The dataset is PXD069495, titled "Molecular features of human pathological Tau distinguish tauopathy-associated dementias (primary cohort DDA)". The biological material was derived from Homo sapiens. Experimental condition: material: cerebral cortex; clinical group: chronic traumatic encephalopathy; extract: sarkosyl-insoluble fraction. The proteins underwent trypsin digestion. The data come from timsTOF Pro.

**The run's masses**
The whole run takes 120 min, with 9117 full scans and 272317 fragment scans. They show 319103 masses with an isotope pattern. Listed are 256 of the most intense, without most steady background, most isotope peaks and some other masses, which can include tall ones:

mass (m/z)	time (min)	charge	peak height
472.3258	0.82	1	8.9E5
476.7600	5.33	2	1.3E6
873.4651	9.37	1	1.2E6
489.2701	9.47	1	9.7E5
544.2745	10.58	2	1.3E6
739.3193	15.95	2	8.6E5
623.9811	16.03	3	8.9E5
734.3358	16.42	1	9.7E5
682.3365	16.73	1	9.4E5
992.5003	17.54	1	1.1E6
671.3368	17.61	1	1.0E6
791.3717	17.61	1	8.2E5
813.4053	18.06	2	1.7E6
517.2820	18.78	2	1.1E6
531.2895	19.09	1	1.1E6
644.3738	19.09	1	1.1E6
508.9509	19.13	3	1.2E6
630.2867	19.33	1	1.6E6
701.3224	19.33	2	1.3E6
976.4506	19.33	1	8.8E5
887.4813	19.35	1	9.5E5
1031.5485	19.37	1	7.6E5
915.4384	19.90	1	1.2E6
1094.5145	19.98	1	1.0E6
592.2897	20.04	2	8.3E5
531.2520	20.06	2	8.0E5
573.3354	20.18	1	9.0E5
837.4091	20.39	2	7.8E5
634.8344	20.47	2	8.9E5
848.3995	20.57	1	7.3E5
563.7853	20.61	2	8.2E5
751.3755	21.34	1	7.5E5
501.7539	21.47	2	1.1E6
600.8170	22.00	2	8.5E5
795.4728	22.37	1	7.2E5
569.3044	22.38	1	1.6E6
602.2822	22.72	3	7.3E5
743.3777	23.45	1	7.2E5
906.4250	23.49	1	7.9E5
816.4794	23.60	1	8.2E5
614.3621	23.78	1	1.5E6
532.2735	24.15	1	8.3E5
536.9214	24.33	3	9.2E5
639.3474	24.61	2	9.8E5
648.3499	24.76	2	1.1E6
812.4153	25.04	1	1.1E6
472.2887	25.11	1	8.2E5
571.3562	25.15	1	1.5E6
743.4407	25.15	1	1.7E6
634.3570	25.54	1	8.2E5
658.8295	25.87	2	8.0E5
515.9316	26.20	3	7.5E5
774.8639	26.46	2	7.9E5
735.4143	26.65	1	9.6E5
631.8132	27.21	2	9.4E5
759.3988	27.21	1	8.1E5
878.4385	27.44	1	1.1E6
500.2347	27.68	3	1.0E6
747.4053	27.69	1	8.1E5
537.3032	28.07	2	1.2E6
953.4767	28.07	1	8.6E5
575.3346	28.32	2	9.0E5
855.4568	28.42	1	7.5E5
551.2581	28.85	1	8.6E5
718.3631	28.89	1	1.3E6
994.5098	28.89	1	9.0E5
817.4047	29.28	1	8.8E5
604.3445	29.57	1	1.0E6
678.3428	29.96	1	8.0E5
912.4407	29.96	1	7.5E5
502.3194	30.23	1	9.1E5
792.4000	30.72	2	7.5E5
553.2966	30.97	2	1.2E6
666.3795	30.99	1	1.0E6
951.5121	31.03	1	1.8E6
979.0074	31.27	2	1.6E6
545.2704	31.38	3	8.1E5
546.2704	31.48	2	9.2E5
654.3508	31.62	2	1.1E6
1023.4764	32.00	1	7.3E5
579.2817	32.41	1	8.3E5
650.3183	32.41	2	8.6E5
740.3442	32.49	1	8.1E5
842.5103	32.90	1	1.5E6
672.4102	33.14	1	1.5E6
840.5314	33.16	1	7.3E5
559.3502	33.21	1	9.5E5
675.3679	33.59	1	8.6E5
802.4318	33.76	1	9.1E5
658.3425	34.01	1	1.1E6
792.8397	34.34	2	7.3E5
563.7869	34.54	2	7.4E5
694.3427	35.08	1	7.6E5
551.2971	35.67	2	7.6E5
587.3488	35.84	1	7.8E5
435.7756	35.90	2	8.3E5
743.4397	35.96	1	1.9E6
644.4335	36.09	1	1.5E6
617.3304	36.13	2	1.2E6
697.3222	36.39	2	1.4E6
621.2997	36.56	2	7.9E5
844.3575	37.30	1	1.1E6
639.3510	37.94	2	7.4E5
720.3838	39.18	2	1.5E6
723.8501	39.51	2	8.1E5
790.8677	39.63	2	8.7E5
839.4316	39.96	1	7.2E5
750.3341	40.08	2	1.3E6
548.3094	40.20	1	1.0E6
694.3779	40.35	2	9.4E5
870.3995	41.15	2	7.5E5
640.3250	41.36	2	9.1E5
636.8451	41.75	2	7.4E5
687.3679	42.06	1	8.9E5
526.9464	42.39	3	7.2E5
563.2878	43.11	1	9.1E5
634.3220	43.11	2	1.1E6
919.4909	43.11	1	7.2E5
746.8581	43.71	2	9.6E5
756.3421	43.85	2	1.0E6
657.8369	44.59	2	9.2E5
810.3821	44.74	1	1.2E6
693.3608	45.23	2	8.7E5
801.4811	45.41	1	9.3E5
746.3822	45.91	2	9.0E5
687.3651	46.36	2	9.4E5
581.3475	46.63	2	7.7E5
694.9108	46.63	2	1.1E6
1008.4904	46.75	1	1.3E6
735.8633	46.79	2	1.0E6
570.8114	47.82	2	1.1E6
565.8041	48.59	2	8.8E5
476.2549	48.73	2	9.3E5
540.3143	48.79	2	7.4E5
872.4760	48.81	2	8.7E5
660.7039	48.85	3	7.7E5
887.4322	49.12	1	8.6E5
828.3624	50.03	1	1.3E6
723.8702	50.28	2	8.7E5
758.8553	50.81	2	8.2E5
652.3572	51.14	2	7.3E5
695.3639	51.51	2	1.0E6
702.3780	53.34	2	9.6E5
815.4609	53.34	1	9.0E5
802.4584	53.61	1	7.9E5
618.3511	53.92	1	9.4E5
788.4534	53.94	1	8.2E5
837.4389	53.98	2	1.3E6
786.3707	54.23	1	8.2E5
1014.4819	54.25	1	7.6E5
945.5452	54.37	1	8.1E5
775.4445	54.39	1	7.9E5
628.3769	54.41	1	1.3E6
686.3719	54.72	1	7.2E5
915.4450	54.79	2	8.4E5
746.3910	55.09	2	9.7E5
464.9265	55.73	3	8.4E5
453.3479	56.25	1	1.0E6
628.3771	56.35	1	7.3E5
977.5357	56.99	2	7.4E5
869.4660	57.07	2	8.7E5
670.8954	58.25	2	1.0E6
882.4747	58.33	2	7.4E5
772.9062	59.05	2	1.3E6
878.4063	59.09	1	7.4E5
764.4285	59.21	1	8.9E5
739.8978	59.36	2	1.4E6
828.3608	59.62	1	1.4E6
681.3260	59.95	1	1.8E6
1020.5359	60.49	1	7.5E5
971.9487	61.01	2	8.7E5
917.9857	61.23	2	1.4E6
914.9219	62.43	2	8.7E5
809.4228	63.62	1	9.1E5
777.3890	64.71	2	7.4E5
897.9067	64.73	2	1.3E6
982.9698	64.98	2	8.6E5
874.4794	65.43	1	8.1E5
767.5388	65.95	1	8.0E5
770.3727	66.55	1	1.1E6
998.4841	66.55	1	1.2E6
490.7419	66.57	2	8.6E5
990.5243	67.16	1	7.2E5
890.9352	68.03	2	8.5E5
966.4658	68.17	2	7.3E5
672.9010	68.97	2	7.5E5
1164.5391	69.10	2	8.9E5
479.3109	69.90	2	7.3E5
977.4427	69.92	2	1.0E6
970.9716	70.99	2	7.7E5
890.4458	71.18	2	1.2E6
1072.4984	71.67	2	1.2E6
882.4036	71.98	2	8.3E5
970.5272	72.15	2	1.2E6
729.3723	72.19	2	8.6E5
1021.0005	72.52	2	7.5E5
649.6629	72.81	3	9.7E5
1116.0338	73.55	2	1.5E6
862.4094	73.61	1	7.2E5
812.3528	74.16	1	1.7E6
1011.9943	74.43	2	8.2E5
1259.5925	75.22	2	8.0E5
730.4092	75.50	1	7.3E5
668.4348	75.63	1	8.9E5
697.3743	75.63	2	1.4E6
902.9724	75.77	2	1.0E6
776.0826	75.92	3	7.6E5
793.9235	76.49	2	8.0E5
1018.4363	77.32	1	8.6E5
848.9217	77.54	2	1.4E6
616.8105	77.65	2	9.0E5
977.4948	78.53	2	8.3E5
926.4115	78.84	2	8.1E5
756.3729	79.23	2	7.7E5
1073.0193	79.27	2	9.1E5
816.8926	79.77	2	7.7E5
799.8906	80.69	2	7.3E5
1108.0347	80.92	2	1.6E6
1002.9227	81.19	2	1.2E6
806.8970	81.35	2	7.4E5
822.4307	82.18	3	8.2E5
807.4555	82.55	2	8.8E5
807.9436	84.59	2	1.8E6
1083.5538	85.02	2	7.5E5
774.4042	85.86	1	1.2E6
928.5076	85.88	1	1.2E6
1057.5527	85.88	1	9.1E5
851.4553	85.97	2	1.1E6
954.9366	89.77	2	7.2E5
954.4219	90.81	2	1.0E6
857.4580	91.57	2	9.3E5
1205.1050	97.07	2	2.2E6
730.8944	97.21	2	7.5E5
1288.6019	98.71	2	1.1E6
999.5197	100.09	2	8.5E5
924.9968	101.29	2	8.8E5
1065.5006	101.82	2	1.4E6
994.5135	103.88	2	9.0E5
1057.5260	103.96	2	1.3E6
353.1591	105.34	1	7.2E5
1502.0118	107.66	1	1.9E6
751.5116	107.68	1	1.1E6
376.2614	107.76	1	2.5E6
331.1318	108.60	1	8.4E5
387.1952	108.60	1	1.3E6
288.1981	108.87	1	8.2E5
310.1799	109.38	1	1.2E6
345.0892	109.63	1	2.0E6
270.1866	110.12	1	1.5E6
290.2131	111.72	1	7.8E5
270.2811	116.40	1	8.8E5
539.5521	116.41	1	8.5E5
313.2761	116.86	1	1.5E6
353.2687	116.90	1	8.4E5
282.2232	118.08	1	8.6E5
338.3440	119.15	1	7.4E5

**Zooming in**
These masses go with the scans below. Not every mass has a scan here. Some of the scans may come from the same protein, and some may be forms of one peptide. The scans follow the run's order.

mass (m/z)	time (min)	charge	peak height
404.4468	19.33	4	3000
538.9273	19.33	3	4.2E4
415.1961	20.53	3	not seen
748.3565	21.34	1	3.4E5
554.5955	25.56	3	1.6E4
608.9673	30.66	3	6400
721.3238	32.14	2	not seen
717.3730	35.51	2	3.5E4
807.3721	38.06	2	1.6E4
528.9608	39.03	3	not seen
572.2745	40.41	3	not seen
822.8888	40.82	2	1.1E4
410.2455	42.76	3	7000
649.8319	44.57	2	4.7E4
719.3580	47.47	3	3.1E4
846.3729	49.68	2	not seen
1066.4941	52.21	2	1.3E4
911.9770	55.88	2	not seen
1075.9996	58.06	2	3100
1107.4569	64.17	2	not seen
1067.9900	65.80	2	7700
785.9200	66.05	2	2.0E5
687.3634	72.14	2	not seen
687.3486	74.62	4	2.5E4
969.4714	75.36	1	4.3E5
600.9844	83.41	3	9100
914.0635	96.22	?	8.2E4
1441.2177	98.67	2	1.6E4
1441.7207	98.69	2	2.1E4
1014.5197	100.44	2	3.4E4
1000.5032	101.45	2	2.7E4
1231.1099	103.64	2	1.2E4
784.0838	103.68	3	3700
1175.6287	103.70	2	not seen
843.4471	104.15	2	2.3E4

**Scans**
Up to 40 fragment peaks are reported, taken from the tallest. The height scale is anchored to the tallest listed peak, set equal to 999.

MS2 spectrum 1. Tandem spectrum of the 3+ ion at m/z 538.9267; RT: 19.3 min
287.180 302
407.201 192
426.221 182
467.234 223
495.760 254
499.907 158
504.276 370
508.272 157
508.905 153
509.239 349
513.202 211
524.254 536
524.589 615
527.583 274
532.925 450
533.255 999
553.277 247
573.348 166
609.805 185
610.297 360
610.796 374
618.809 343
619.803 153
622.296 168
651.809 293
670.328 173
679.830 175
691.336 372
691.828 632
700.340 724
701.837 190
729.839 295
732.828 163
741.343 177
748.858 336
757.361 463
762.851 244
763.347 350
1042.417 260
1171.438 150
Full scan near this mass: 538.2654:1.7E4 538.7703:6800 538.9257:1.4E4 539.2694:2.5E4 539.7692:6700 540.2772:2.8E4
Peak labels:
ion	m/z
prec-NH3+++	533.255
y10++	700.340
y10-NH3++	691.828
y11++	757.361
prec-H2O+++	532.925
y9-NH3++ isotope	610.796
y10-H2O++	691.336
y7++	504.276
y9-NH3++	610.297
y9++	618.809
y11-NH3++	748.858
y4++	287.180
b8	1042.417
y7-NH3++	495.760
y8-NH3++	553.277
b8-NH3++	513.202
y9-H2O++	609.805
y6++	426.221
y4	573.348
Peptide matches: {"TNYNDRYDEIRR": "99%"}

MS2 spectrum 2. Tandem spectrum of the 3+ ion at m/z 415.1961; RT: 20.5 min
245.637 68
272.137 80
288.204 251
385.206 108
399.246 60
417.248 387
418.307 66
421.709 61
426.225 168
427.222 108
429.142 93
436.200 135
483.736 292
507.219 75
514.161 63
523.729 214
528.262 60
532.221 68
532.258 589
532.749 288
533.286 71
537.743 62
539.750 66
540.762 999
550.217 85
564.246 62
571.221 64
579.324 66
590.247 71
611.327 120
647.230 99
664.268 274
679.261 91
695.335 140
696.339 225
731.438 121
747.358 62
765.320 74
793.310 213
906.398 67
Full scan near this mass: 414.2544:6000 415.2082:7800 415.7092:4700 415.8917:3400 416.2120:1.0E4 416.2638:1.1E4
Peak labels:
ion	m/z
y8++	540.762
y3	417.248
y7++	483.736
y2	288.204
y6++	426.225
y5	695.335
b4-NH3	532.221
internal RYDE	564.246
Peptide matches: {"YNDRYDEIR": "99%"}

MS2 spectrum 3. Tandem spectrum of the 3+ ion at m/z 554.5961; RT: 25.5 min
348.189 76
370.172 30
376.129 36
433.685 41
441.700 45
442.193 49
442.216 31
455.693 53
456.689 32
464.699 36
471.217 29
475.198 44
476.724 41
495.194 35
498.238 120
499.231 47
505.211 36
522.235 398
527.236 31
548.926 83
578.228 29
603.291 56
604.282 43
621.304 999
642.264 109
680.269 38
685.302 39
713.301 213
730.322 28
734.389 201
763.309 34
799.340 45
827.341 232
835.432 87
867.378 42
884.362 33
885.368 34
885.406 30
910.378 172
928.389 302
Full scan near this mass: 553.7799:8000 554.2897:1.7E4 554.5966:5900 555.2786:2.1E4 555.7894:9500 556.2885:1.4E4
Peak labels:
ion	m/z
y5	621.304
y4	522.235
b9	928.389
b8	827.341
b7	713.301
y6	734.389
b9-H2O	910.378
b6	642.264
y7	835.432
prec-NH3+++	548.926
y3	348.189
y5-H2O	603.291
b9-H2O++	455.693
internal VC(+71.04)NS	475.198
y5-NH3	604.282
a7	685.302
b9++	464.699
y4-NH3	505.211
internal C(+71.04)NS	376.129
b5	527.236
Peptide matches: {"FNAHGDANTIVC(+71.04)NSK": "99%"}

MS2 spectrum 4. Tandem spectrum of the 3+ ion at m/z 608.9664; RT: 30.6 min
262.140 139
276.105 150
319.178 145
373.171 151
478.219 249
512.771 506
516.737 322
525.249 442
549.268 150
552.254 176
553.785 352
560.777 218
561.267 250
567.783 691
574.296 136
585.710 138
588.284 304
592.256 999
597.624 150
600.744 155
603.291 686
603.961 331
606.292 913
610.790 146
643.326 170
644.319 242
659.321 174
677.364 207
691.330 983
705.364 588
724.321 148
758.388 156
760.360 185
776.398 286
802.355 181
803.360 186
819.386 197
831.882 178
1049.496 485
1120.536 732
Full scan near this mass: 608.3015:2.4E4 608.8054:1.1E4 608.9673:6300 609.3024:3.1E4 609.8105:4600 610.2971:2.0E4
Peak labels:
ion	m/z
y5	592.256
y6	691.330
b5	606.292
y10	1120.536
b10++	567.783
prec-NH3+++	603.291
b6	705.364
y9	1049.496
y9++	525.249
y9-NH3++	516.737
b5-H2O	588.284
b7	776.398
y4	478.219
y10++	560.777
a6	677.364
y7	819.386
y7-NH3 isotope	803.360
y7-NH3	802.355
y10-NH3++	552.254
b7-H2O	758.388
y3-H2O	373.171
y2	262.140
Peptide matches: {"KTC(+71.04)TTVAFT(-18.01)QVNSEDK": "85%", "anything else": "15%"}

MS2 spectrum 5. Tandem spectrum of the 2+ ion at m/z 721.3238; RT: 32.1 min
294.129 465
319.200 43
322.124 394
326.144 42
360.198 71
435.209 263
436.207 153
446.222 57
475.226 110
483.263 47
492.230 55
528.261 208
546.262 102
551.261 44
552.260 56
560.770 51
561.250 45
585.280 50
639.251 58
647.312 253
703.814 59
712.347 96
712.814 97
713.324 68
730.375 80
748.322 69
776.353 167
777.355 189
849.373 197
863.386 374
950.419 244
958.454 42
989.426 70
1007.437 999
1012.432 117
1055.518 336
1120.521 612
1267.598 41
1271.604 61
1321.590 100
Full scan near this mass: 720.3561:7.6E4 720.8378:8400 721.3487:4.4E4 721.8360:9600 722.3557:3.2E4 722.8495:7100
Peak labels:
ion	m/z
y10	1007.437
y11	1120.521
a2	294.129
b2	322.124
y8	863.386
b3	435.209
y6	647.312
y9	950.419
y5-H2O	528.261
y7	776.353
y4	475.226
y5	546.262
prec-NH3++	712.814
y3	360.198
y10-H2O	989.426
y11-NH3++	552.260
b4	492.230
y11++	560.770
b5-H2O	561.250
y12	1267.598
Peptide matches: {"C(+71.04)FLGSSETADANR": "99%"}

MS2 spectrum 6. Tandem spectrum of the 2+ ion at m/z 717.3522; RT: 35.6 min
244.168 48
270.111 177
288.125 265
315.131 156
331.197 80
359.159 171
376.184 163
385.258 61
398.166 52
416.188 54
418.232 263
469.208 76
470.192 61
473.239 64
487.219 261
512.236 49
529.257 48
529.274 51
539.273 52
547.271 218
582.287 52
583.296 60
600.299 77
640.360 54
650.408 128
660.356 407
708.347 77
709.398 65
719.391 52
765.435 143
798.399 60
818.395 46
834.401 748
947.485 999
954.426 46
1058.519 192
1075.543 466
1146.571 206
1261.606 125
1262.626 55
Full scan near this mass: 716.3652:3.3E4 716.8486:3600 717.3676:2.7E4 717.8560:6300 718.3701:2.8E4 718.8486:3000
Peak labels:
ion	m/z
y8	947.485
y7	834.401
y9	1075.543
y6	660.356
y4	418.232
b5	487.219
y5	547.271
y10	1146.571
y9-NH3	1058.519
b3-H2O	270.111
b4	359.159
internal DAQ	315.131
y11	1261.606
y3	331.197
b6	600.299
prec-H2O++	708.347
b5-H2O	469.208
b5-NH3	470.192
b6-H2O	582.287
y9-H2O++	529.274
y5-H2O	529.257
y2	244.168
Peptide matches: {"ATDAQLC(+71.04)LESSPK": "99%"}

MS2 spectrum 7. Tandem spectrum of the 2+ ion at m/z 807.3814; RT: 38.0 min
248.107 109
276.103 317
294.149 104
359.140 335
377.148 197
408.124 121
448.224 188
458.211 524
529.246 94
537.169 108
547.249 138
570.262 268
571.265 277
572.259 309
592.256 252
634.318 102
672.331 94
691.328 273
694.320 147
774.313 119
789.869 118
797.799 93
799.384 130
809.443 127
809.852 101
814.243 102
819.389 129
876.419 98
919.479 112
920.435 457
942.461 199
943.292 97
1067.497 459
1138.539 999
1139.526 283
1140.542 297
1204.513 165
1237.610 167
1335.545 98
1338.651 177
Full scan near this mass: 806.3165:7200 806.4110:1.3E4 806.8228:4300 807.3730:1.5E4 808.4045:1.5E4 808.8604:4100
Compared with scan 4, the neutral mass is about 211.13 Da lighter. The peaks in common include scan 4's y5, y6 and y7.
Peak labels:
ion	m/z
y10	1138.539
b4-H2O	458.211
y9	1067.497
y8	920.435
b3-H2O	359.140
b2	276.103
y6	691.328
y5	592.256
b3	377.148
y12	1338.651
y11	1237.610
b6	694.320
b5	547.249
y7	819.389
a2	248.107
b5-H2O	529.246
Peptide matches: {"C(+71.04)TTVAFTQVNSEDK": "99%"}

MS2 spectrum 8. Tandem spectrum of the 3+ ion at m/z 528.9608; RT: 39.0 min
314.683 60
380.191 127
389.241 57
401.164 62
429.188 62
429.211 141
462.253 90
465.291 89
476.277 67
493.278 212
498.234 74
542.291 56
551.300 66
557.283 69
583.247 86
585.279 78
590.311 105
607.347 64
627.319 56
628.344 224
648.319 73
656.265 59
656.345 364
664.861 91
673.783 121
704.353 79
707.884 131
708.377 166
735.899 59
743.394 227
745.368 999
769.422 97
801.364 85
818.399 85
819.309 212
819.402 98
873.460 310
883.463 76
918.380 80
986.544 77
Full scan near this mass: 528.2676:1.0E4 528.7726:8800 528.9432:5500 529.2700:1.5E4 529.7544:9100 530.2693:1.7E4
Peak labels:
ion	m/z
y6	745.368
y7	873.460
y13++	743.394
internal SNLN	429.211
y12++	707.884
y3	462.253
y8	986.544
y5	648.319
y10++	607.347
y9-NH3++	542.291
Peptide matches: {"VASNLNLKPGEC(+71.04)LR": "99%"}

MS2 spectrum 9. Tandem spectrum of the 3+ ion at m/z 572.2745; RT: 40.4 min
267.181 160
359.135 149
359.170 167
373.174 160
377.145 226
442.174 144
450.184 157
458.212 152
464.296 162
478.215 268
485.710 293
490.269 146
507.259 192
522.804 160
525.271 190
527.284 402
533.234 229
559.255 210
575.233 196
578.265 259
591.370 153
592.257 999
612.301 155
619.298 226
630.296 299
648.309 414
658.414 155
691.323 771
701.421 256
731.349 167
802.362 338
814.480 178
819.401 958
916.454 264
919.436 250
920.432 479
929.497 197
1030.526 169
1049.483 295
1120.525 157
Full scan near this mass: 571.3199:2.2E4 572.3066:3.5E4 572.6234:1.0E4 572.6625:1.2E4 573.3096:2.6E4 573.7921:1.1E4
Relative to scan 7, this peptide measures about 101.05 Da heavier. Recurring here: that scan's y5, y6 and y8. Shifted by that mass: scan 7's b5 to 648.309 (b6 here).
Peak labels:
ion	m/z
y5	592.257
y6	691.323
y8	920.432
b6	648.309
y7-NH3	802.362
b6-H2O	630.296
y9-H2O	1049.483
y4	478.215
b3	377.145
y11++	619.298
b5-H2O	559.255
y5-NH3	575.233
y3-H2O	373.174
y10-H2O	1120.525
b3-H2O	359.135
Peptide matches: {"TC(+71.04)TTVAFTQVNSEDK": "99%"}

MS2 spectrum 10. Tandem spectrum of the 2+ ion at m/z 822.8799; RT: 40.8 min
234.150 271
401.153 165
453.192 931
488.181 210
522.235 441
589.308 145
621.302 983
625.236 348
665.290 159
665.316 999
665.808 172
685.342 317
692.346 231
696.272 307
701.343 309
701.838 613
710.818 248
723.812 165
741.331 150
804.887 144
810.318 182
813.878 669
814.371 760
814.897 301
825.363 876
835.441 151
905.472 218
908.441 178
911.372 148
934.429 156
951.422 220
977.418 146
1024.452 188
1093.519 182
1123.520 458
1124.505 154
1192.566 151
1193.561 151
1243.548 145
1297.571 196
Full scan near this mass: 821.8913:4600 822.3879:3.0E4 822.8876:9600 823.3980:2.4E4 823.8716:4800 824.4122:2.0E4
Relative to scan 3, this peptide measures about 17.02 Da lighter. Shared peaks include that scan's y4, y5 and y7. Moved by the same mass: scan 3's b6 to 625.236, b7 to 696.272, b8 to 810.318, b9 to 911.372.
Peak labels:
ion	m/z
y12++	665.316
y5	621.302
b4	453.192
prec-NH3++	814.371
prec-H2O++	813.878
b11	1123.520
y4	522.235
b6	625.236
b7	696.272
b12	1297.571
b10	1024.452
b8	810.318
y7	835.441
y11	1192.566
y11 isotope	1193.561
b9	911.372
Peptide matches: {"FN(-17.03)AHGDANTIVC(+71.04)NSK": "70%", "anything else": "30%"}

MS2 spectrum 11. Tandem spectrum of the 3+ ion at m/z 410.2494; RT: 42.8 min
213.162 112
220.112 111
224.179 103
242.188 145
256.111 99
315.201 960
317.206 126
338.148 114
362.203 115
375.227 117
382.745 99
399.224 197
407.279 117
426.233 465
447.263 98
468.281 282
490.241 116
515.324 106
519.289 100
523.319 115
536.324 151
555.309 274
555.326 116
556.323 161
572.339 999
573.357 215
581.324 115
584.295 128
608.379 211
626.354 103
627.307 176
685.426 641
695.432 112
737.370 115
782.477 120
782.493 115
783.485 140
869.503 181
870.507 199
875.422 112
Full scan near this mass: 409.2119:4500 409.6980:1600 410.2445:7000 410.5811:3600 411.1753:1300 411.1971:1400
Peak labels:
ion	m/z
y5	572.339
y3	315.201
y6	685.426
y4-H2O	426.233
internal PIKE	468.281
y5-NH3	555.309
y8 isotope	870.507
y8	869.503
internal IK	242.188
y7	782.477
b4	447.263
Peptide matches: {"FVLSPIKEPAK": "99%"}

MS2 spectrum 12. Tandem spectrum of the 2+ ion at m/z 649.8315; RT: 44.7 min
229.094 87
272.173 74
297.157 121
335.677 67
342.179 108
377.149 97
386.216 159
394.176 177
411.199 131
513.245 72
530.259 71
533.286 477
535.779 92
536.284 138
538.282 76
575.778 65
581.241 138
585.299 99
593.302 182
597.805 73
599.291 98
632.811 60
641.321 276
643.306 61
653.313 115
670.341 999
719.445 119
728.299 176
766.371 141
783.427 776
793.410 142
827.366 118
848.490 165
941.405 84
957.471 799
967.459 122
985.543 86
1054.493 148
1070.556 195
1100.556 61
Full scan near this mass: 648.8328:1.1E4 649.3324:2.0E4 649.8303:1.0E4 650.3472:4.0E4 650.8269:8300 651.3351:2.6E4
Peak labels:
ion	m/z
y5	670.341
y7	957.471
y6	783.427
y4	533.286
prec-NH3++	641.321
y8	1070.556
y3	386.216
b6	766.371
y5-NH3	653.313
b3	342.179
y8++	535.779
b2	229.094
internal LC(+71.04)LH	538.282
y2	272.173
y5++	335.677
Peptide matches: {"NNLC(+71.04)LHFNPR": "99%"}

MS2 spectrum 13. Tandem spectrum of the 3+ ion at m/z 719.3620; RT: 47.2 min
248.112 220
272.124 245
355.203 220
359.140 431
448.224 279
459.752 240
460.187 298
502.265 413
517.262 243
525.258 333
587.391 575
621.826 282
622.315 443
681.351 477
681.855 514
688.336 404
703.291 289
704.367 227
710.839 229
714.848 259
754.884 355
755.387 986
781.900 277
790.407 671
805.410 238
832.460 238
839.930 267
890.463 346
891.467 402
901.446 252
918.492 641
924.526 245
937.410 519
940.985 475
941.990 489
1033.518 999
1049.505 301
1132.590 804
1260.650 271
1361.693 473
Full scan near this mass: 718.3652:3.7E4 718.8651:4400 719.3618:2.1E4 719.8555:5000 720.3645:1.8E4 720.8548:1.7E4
Against scan 9, this peptide measures about 441.26 Da heavier. Moved by the same mass, divided by the ion's charge: scan 9's y5 to 1033.518 (y10 here), y6 to 1132.590 (y11 here), y8 to 1361.693 (y13 here), y11++ to 839.930 (y16++ here).
Peak labels:
ion	m/z
y10	1033.518
y11	1132.590
y15++	790.407
y9	918.492
y6	587.391
y13++ isotope	681.855
y13++	681.351
y18++	940.985
y13	1361.693
y12-NH3++	622.315
b3-H2O	359.140
y14++	754.884
y17++	890.463
b4-H2O	460.187
y12-H2O++	621.826
internal AFTQ	448.224
y15-NH3++	781.900
y12	1260.650
y16++	839.930
y10++	517.262
y9++	459.752
Peptide matches: {"TC(+71.04)TTVAFTQVN(+0.98)SEDKGALAK": "99%"}

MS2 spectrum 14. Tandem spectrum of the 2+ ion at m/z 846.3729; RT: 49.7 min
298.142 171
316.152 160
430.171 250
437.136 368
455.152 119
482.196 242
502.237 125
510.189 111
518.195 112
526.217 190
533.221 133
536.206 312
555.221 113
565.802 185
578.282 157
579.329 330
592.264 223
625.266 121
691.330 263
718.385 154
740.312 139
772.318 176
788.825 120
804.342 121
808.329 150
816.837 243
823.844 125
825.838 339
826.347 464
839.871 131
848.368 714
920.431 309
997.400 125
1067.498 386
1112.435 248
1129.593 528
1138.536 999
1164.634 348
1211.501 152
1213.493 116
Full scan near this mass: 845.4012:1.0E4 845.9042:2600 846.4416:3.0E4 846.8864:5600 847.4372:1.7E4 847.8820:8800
Peak labels:
ion	m/z
y10	1138.536
y9	1067.498
b4-H2O	437.136
b5-H2O	536.206
y8	920.431
y6	691.330
y5	592.264
b7	772.318
Peptide matches: {"TC(+47.98)TTVAFTQVNSEDK": "35%", "anything else": "65%"}

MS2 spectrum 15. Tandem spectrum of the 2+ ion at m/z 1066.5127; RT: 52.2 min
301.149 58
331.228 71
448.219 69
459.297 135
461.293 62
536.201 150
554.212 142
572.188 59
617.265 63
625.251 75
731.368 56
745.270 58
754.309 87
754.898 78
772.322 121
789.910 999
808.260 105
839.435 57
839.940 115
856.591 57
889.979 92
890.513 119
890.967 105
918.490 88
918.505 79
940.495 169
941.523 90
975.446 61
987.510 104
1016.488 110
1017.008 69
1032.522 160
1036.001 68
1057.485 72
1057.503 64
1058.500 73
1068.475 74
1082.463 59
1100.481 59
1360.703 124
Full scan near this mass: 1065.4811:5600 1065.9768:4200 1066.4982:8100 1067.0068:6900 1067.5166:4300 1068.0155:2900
Peak labels:
ion	m/z
y15++	789.910
y18++	940.495
y10	1032.522
b5-H2O	536.201
b5	554.212
y5	459.297
y13	1360.703
b7	772.322
y17++	889.979
y9	918.490
b7-H2O	754.309
b6	625.251
y3	331.228
internal AFTQ	448.219
prec-H2O++	1057.503
b10-H2O	1082.463
b10	1100.481
internal VNS	301.149
y16++	839.435
Peptide matches: {"TC(+47.98)TTVAFTQVNSEDKGALAK": "85%", "anything else": "15%"}

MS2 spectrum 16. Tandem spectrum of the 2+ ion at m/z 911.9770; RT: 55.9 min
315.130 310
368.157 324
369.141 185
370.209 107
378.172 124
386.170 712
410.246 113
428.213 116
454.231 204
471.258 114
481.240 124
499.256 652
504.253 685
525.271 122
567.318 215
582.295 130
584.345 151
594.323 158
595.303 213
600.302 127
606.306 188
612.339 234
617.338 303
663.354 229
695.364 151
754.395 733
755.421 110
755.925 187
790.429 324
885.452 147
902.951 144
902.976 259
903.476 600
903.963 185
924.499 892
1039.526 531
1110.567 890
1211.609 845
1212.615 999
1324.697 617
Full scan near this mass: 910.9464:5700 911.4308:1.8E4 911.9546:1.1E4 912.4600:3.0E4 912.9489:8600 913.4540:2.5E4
Peak labels:
ion	m/z
y11 isotope	1212.615
y8	924.499
y10	1110.567
y11	1211.609
y6	754.395
b4	386.170
y4	504.253
b5	499.256
y12	1324.697
y9	1039.526
b4-H2O	368.157
y15++	790.429
b3	315.130
y5	617.338
prec-H2O++	902.976
b6	612.339
b6-NH3	595.303
y11++	606.306
b4-NH3	369.141
b6-H2O	594.323
a6	584.345
b7-H2O	695.364
y5-NH3	600.302
b5-H2O	481.240
a5	471.258
internal NAAL	370.209
Peptide matches: {"ENAALLTAN(+0.98)GLHLSQNR": "99%"}

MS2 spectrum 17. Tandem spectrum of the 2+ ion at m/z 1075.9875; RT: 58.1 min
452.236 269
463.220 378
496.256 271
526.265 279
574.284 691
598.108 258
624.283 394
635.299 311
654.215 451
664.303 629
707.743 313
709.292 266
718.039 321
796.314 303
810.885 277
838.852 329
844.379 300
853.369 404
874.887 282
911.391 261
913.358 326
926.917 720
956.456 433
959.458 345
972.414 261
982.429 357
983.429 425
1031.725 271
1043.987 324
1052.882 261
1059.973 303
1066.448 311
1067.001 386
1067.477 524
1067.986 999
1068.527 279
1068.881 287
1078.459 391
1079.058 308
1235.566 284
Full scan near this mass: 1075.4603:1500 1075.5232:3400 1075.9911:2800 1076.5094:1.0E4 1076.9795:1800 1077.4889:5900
Peak labels:
ion	m/z
prec-NH3++ isotope	1067.986
prec-NH3++	1067.477
b9 isotope	983.429
y6	624.283
prec-H2O++	1067.001
b4	463.220
b9	982.429
y10	1068.527
b8	911.391
Peptide matches: {"GLEYAEM(+15.99)TATTLETESSSSK": "90%"}

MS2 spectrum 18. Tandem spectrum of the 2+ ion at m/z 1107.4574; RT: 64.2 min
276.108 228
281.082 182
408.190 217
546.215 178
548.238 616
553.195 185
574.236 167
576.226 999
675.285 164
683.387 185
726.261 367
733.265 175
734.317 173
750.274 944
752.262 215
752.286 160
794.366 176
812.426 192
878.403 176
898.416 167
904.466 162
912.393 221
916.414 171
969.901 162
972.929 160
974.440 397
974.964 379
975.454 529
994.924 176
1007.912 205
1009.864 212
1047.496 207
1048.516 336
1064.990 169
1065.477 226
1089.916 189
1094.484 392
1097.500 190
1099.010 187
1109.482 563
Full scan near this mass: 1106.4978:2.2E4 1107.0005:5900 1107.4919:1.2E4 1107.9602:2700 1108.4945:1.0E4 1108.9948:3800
Peak labels:
ion	m/z
b4	576.226
b5	750.274
y9	1094.484
y7	878.403
Peptide matches: {"M(+15.99)QNWC(+71.04)PSWSEDETLC(+71.04)AR": "90%"}

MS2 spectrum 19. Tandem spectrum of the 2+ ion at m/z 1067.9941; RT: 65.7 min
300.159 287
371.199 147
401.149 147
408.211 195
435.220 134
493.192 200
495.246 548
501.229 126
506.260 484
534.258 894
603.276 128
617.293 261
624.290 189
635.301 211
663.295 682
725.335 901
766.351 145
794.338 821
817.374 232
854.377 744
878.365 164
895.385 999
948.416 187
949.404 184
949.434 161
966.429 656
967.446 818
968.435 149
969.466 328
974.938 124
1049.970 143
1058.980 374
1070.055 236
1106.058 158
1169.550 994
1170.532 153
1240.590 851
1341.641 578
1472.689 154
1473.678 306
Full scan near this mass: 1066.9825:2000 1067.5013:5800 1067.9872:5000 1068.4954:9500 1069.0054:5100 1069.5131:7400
Compared with scan 17, the neutral mass is about 15.99 Da lighter. Shared peaks include scan 17's y6. Shifted by that mass: that scan's b8 to 895.385, b9 to 966.429.
Peak labels:
ion	m/z
b8	895.385
y11	1169.550
y7	725.335
b5	534.258
y12	1240.590
b7	794.338
y9	967.446
y8	854.377
b6	663.295
b9	966.429
y13	1341.641
y5	495.246
a5	506.260
prec-H2O++	1058.980
b3	300.159
internal EYAE	493.192
y4	408.211
y6	624.290
b9-H2O	948.416
y9-H2O	949.434
y14	1472.689
a7	766.351
Peptide matches: {"GLEYAEMTATTLETESSSSK": "99%"}

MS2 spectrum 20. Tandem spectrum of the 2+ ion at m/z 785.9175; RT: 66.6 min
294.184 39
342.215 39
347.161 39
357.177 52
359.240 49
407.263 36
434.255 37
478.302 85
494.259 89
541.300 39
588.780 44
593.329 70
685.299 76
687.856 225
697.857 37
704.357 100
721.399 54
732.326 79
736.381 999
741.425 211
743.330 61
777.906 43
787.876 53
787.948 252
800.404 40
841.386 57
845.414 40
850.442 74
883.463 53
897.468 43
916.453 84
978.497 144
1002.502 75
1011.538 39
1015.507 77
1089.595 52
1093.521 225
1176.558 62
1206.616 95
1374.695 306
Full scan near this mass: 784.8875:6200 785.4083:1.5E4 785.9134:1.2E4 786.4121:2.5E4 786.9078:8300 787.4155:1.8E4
Peak labels:
ion	m/z
y13++	736.381
y12	1374.695
y9	1093.521
y12++	687.856
y8	978.497
b7-NH3	704.357
y10	1206.616
internal PPAIN(+0.98)	494.259
b5	478.302
y7	850.442
b6	593.329
b7	721.399
internal IN(+0.98)Q	357.177
b3	294.184
Peptide matches: {"VPPAIN(+0.98)QFTQALDR": "99%"}

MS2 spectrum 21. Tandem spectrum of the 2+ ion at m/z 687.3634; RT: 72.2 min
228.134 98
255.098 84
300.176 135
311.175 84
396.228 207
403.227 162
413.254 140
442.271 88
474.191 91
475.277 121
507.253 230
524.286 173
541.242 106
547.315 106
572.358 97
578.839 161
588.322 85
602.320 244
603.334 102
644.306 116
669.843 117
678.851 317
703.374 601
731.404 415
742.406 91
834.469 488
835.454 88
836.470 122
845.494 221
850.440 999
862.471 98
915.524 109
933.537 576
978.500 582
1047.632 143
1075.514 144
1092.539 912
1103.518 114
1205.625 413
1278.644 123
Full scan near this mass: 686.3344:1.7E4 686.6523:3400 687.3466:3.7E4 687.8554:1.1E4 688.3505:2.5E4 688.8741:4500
Compared with scan 20, this peptide measures about 197.11 Da lighter. Shared peaks include scan 20's y7 and y8. Shifted by that mass: that scan's b6 to 396.228 (b4 here), b7 to 524.286 (b5 here).
Peak labels:
ion	m/z
y7	850.440
y9	1092.539
y6	703.374
y8	978.500
y10	1205.625
prec-NH3++	678.851
y5	602.320
b5-NH3	507.253
b4	396.228
b5	524.286
y3	403.227
y9-NH3	1075.514
internal IN	228.134
Peptide matches: {"PAINQFTQALDR": "99%"}

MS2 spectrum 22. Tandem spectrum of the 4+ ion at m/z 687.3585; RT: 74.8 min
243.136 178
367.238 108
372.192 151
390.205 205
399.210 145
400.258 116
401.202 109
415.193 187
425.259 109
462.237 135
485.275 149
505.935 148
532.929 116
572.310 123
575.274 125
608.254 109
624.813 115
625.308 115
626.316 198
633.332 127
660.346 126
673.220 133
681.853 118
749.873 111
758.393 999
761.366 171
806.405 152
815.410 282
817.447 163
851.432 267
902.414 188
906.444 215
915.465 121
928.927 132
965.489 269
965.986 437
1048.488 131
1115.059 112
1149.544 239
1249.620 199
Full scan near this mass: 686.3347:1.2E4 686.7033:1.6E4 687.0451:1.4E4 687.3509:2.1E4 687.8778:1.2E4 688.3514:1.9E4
Peak labels:
ion	m/z
y13++	758.393
y17++ isotope	965.986
y14++	815.410
y17++	965.489
y9	1149.544
y16-NH3++	906.444
b3	390.205
internal TQAN	415.193
b2	243.136
y6	761.366
b7	817.447
y14-H2O++	806.405
b3-H2O	372.192
b4-H2O	485.275
y13+++	505.935
internal FISN	462.237
y8	1048.488
y9++	575.274
b5-H2O	572.310
y10++	624.813
y13-NH3++	749.873
Peptide matches: {"EIFISNITQANPGIVTC(+71.04)LENHPHK": "90%"}

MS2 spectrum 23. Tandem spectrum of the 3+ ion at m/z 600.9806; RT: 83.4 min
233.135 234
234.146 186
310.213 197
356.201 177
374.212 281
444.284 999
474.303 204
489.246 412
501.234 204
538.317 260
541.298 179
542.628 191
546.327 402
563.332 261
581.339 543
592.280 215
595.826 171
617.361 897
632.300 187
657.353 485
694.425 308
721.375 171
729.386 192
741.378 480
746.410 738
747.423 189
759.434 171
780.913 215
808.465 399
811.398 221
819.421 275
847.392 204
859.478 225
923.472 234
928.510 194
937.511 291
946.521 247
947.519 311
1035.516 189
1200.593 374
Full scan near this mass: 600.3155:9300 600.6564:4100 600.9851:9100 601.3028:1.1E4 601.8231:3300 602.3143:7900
Peak labels:
ion	m/z
y4	444.284
y5	581.339
b4	489.246
y7	808.465
y6	694.425
y8	937.511
b3	374.212
y5-H2O	563.332
a2	233.135
b3-CH4SO	310.213
y9-NH3	1035.516
y2	234.146
b3-H2O	356.201
Peptide matches: {"M(+15.99)LLDIFDENLHPLSK": "99%"}

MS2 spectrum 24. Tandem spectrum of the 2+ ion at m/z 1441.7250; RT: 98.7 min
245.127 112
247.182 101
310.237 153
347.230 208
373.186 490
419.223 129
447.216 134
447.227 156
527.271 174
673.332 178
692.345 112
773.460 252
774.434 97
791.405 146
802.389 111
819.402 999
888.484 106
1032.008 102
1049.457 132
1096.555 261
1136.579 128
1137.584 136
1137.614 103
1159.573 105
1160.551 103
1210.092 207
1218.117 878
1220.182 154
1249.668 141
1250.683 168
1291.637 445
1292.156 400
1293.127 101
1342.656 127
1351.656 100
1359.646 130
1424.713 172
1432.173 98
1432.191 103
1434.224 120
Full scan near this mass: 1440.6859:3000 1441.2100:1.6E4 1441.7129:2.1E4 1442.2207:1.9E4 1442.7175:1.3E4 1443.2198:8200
Peak labels:
ion	m/z
b7	819.402
internal PFQ	373.186
y23++	1292.156
y20++	1096.555
y3	347.230
y22-NH3++	1210.092
b6-H2O	673.332
y12	1424.713
y11	1250.683
b4	447.227
y10	1137.584
b13	1359.646
b13-NH3	1342.656
internal FP	245.127
b7-NH3	802.389
b11	1159.573
y7	774.434
Peptide matches: {"EAVFPFQPGSVAEVC(+71.04)ITFDQAN(+0.98)LTVK": "20%", "EAVFPFQPGSVAEVC(+71.04)ITFDQANLTVK isolated at M+1": "10%", "EAVFPFQPGSVAEVC(+71.04)ITFDQ(+0.98)ANLTVK": "10%", "anything else": "60%"}

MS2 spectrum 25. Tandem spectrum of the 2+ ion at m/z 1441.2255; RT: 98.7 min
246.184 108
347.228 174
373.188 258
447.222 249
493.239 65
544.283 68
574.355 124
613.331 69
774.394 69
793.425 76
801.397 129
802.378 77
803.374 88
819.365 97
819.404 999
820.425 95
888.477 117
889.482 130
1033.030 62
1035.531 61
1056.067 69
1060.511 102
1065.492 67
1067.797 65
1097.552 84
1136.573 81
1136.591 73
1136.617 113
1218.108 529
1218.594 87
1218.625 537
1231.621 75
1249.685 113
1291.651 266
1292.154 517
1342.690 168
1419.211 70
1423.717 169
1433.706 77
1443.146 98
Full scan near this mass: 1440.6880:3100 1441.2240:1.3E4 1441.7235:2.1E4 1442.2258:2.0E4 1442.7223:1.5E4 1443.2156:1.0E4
Peak labels:
ion	m/z
b7	819.404
y22++	1218.108
y23++ isotope	1292.154
y23++	1291.651
internal PFQ	373.188
b4	447.222
y3	347.228
y12	1423.717
y8 isotope	889.482
b7-H2O	801.397
y5	574.355
y8	888.477
y11	1249.685
y2	246.184
b10	1060.511
b7-NH3	802.378
y10	1136.591
b5	544.283
y9	1035.531
Peptide matches: {"EAVFPFQPGSVAEVC(+71.04)ITFDQANLTVK": "99%"}

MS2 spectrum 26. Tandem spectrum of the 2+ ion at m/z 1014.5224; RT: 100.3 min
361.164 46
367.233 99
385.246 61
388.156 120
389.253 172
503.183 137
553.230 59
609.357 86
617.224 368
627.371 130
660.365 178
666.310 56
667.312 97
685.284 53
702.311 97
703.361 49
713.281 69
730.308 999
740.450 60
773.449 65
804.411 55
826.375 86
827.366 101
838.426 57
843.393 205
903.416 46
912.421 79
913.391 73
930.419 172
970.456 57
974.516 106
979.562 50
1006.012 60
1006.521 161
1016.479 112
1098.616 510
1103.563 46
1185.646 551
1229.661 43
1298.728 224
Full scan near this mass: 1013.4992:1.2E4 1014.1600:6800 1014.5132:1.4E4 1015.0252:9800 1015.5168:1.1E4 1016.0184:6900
Peak labels:
ion	m/z
b6	730.308
y11	1185.646
y10	1098.616
b5	617.224
y12	1298.728
b7	843.393
y6	660.365
y3	389.253
b8	930.419
b4	503.183
b3	388.156
a6	702.311
b7-NH3	826.375
b8-H2O	912.421
b8-NH3	913.391
b6-NH3	713.281
y7	773.449
prec-NH3++	1006.012
Peptide matches: {"(+27.99)-DMIDNLLSPDLIDGVLTR": "85%", "anything else": "15%"}

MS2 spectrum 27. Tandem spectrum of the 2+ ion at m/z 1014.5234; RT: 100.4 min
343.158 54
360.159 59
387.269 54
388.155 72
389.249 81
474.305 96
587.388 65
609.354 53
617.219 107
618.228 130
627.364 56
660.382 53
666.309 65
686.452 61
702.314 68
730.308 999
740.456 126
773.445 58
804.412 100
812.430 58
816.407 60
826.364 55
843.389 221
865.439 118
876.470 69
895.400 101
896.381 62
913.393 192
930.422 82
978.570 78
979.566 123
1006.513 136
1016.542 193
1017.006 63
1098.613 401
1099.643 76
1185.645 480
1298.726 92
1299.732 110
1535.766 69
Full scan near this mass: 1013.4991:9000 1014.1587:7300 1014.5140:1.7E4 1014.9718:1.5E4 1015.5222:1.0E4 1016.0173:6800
Peak labels:
ion	m/z
b6	730.308
y11	1185.645
y10	1098.613
b7	843.389
b8-NH3	913.393
y12 isotope	1299.732
b5	617.219
y12	1298.726
b8	930.422
y3	389.249
b3	388.155
a6	702.314
a3	360.159
y7	773.445
y15-NH3++	812.430
b7-NH3	826.364
internal IDN	343.158
Peptide matches: {"(+27.99)-DMIDNLLSPDLIDGVLTR": "30%", "anything else": "70%"}

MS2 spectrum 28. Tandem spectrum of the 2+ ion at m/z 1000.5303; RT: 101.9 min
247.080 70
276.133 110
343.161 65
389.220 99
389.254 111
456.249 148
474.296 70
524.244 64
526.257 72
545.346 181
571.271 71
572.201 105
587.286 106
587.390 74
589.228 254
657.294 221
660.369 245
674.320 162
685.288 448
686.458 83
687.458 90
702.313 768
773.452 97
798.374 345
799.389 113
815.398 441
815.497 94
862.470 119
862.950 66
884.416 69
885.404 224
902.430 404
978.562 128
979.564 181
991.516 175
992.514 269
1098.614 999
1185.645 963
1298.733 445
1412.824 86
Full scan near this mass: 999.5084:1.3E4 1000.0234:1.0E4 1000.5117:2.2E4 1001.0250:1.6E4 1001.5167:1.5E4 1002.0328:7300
Relative to scan 26, the neutral mass is about 27.98 Da lighter. Recurring here: that scan's y3, y6, y7, y10, y11 and y12. Shifted by that mass: that scan's b5 to 589.228, b6 to 702.313, b7 to 815.398, b8 to 902.430.
Peak labels:
ion	m/z
y10	1098.614
y11	1185.645
b6	702.313
b6-NH3	685.288
y12	1298.733
b7	815.398
b8	902.430
b7-NH3	798.374
b5	589.228
y6	660.369
b8-NH3	885.404
y5	545.346
prec-H2O++	991.516
a6	674.320
internal IDNL	456.249
y3	389.254
b5-NH3	572.201
y7	773.452
b8-H2O	884.416
internal IDN	343.161
Peptide matches: {"DMIDNLLSPDLIDGVLTR": "90%"}
Probable second peptide in the scan: FQLTDC(+71.04)QIYEVLSVIR (2+), giving b2 276.133, b3 389.220, y5 587.390, y6 686.458, y7 815.497, y8 978.562

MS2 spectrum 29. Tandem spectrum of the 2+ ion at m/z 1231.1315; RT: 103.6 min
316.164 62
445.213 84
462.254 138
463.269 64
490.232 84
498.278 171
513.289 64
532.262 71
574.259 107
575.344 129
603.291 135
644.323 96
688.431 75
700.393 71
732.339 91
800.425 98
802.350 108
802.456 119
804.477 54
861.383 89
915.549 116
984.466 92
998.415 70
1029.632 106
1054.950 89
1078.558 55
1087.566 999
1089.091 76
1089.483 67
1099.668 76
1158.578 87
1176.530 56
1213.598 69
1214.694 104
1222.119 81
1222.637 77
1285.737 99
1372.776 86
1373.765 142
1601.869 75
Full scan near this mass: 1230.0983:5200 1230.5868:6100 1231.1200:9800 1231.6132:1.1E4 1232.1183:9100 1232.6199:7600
Peak labels:
ion	m/z
y20++	1087.566
y4	462.254
b5	603.291
y5	575.344
y7	802.456
y8	915.549
y11	1214.694
y12	1285.737
b6	732.339
b7	861.383
y13	1372.776
prec-H2O++	1222.119
prec-NH3++	1222.637
y10	1099.668
y6	688.431
b4	532.262
b9	1089.483
internal PFA	316.164
b10	1176.530
y20-H2O++	1078.558
Peptide matches: {"C(+71.04)IPFAEEDLSADALLNILSEVK": "99%"}

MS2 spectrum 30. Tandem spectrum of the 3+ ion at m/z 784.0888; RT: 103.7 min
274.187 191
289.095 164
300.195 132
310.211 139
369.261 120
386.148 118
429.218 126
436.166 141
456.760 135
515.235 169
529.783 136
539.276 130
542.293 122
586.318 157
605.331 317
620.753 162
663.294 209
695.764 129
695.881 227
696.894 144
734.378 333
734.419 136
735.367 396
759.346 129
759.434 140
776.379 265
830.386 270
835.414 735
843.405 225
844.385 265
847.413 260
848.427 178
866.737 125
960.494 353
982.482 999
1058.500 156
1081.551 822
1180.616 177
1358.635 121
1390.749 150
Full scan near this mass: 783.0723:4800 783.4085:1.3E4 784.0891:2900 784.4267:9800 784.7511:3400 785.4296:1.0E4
Peak labels:
ion	m/z
y8	982.482
y9	1081.551
y7	835.414
b8	960.494
y5	605.331
b7-NH3	830.386
b6	776.379
b7	847.413
y12++	695.881
b5	663.294
y2	274.187
y10	1180.616
b2	289.095
y12	1390.749
b3	436.166
internal PIV	310.211
b6-NH3	759.346
Peptide matches: {"NC(+71.04)FLNLAIPIVVFTETTEVR": "99%"}

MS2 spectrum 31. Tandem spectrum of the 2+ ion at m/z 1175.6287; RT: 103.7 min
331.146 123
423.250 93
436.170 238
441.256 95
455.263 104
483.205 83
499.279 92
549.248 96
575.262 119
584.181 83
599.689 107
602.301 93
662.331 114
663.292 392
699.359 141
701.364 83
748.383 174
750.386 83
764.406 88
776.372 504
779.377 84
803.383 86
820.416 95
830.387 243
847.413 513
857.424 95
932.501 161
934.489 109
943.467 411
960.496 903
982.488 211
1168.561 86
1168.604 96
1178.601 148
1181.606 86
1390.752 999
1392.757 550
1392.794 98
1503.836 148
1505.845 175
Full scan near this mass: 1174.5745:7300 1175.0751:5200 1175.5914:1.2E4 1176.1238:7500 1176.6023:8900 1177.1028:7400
Same neutral mass as scan 30, in a different charge state and at about the same time. The peaks in common include scan 30's b3, b5, b6, b7, b8, y8 and y12.
Peak labels:
ion	m/z
y12	1390.752
b8	960.496
b7	847.413
b6	776.372
b8-NH3	943.467
b5	663.292
b7-NH3	830.387
b3	436.170
y8	982.488
a6	748.383
a8	932.501
y13	1503.836
b4	549.248
Peptide matches: {"NC(+71.04)FLNLAIPIVVFTETTEVR": "90%"}

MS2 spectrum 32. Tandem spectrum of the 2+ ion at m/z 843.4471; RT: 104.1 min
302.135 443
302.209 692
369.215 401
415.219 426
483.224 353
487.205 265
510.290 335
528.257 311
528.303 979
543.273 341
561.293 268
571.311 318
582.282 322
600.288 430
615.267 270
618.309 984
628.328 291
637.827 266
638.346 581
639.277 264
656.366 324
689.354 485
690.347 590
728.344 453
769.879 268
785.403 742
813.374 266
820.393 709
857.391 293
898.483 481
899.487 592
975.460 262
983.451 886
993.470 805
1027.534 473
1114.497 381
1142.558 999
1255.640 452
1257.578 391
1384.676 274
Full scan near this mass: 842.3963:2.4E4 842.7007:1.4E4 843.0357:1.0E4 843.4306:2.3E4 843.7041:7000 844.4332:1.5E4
Peak labels:
ion	m/z
b10	1142.558
b5	528.303
b7	785.403
y3	302.209
b6-H2O	638.346
b8	898.483
b9	1027.534
b11	1255.640
b3	302.135
b4	415.219
b5-H2O	510.290
b6	656.366
b12	1384.676
internal ELED	487.205
Peptide matches: {"ETALLQELEDLELGI": "99%"}

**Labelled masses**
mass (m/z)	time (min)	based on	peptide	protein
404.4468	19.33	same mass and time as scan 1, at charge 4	TNYNDRYDEIRR	RPL7A
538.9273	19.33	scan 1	TNYNDRYDEIRR	RPL7A
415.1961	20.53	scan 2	YNDRYDEIR	RPL7A
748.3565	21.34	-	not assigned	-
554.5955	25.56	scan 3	FNAHGDANTIVC(+71.04)NSK	LGALS1
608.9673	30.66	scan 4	KTC(+71.04)TTVAFT(-18.01)QVNSEDK	RPL7A
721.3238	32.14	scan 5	C(+71.04)FLGSSETADANR	NBEA (or a close relative)
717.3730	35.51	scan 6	ATDAQLC(+71.04)LESSPK	NBEA (or a close relative)
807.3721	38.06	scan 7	C(+71.04)TTVAFTQVNSEDK	RPL7A
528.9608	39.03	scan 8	VASNLNLKPGEC(+71.04)LR	LGALS1
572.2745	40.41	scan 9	TC(+71.04)TTVAFTQVNSEDK	RPL7A
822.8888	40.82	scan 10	FN(-17.03)AHGDANTIVC(+71.04)NSK (uncertain)	LGALS1, if the peptide is right
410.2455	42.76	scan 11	FVLSPIKEPAK	SYNPO
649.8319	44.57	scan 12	NNLC(+71.04)LHFNPR	LGALS1
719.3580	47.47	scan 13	TC(+71.04)TTVAFTQVN(+0.98)SEDKGALAK	RPL7A
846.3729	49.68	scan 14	TC(+47.98)TTVAFTQVNSEDK (only a guess)	RPL7A, if the peptide is right
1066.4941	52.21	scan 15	TC(+47.98)TTVAFTQVNSEDKGALAK	RPL7A
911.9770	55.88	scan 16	ENAALLTAN(+0.98)GLHLSQNR	SYNPO
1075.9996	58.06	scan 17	GLEYAEM(+15.99)TATTLETESSSSK	NBEA
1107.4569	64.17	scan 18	M(+15.99)QNWC(+71.04)PSWSEDETLC(+71.04)AR	EIF2A
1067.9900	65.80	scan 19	GLEYAEMTATTLETESSSSK	NBEA
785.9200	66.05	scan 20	VPPAIN(+0.98)QFTQALDR	RPL7A
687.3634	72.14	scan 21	PAINQFTQALDR	RPL7A
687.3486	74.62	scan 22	EIFISNITQANPGIVTC(+71.04)LENHPHK	UBA6
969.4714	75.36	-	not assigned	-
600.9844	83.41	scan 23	M(+15.99)LLDIFDENLHPLSK	CCNY
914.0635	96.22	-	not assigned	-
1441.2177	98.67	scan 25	EAVFPFQPGSVAEVC(+71.04)ITFDQANLTVK	LGALS1
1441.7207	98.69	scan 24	EAVFPFQPGSVAEVC(+71.04)ITFDQAN(+0.98)LTVK (only a guess)	LGALS1, if the peptide is right
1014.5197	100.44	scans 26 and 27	(+27.99)-DMIDNLLSPDLIDGVLTR	SERPINE2
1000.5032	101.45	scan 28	DMIDNLLSPDLIDGVLTR	SERPINE2
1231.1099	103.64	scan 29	C(+71.04)IPFAEEDLSADALLNILSEVK	UBA6
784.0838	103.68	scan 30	NC(+71.04)FLNLAIPIVVFTETTEVR	UBA6
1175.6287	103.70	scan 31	NC(+71.04)FLNLAIPIVVFTETTEVR	UBA6
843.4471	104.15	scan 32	ETALLQELEDLELGI	EIF2A

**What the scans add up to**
- Scans 1, 2, 4, 7, 9, 13, 15, 20 and 21: 8 peptides of Large ribosomal subunit protein eL8 (RPL7A, P62424). These scans cover residues 76-89, 197-217 and 224-235 of its 266 residues. Scan 14 may belong here too.
- Scans 3, 8, 12 and 25: 4 peptides of Galectin-1 (LGALS1, P09382). These scans cover residues 6-19, 40-64 and 75-100 of its 135 residues. Scans 10 and 24 may belong here too.
- Scans 5, 6, 17 and 19: 3 peptides of Neurobeachin (NBEA, Q8NFP9). These scans cover residues 369-381, 451-463 and 1231-1250 of its 2946 residues. 2 of the peptides could also come from a close relative.
- Scans 11 and 16: 2 peptides of Synaptopodin (SYNPO, Q8N3V7). These scans cover residues 276-292 and 816-826 of its 929 residues.
- Scans 18 and 32: 2 peptides of Eukaryotic translation initiation factor 2A (EIF2A, Q9BY44). These scans cover residues 128-144 and 571-585 of its 585 residues.
- Scans 22, 29, 30 and 31: 3 peptides of Ubiquitin-like modifier-activating enzyme 6 (UBA6, A0AVT1). These scans cover residues 215-238, 770-791 and 923-942 of its 1052 residues.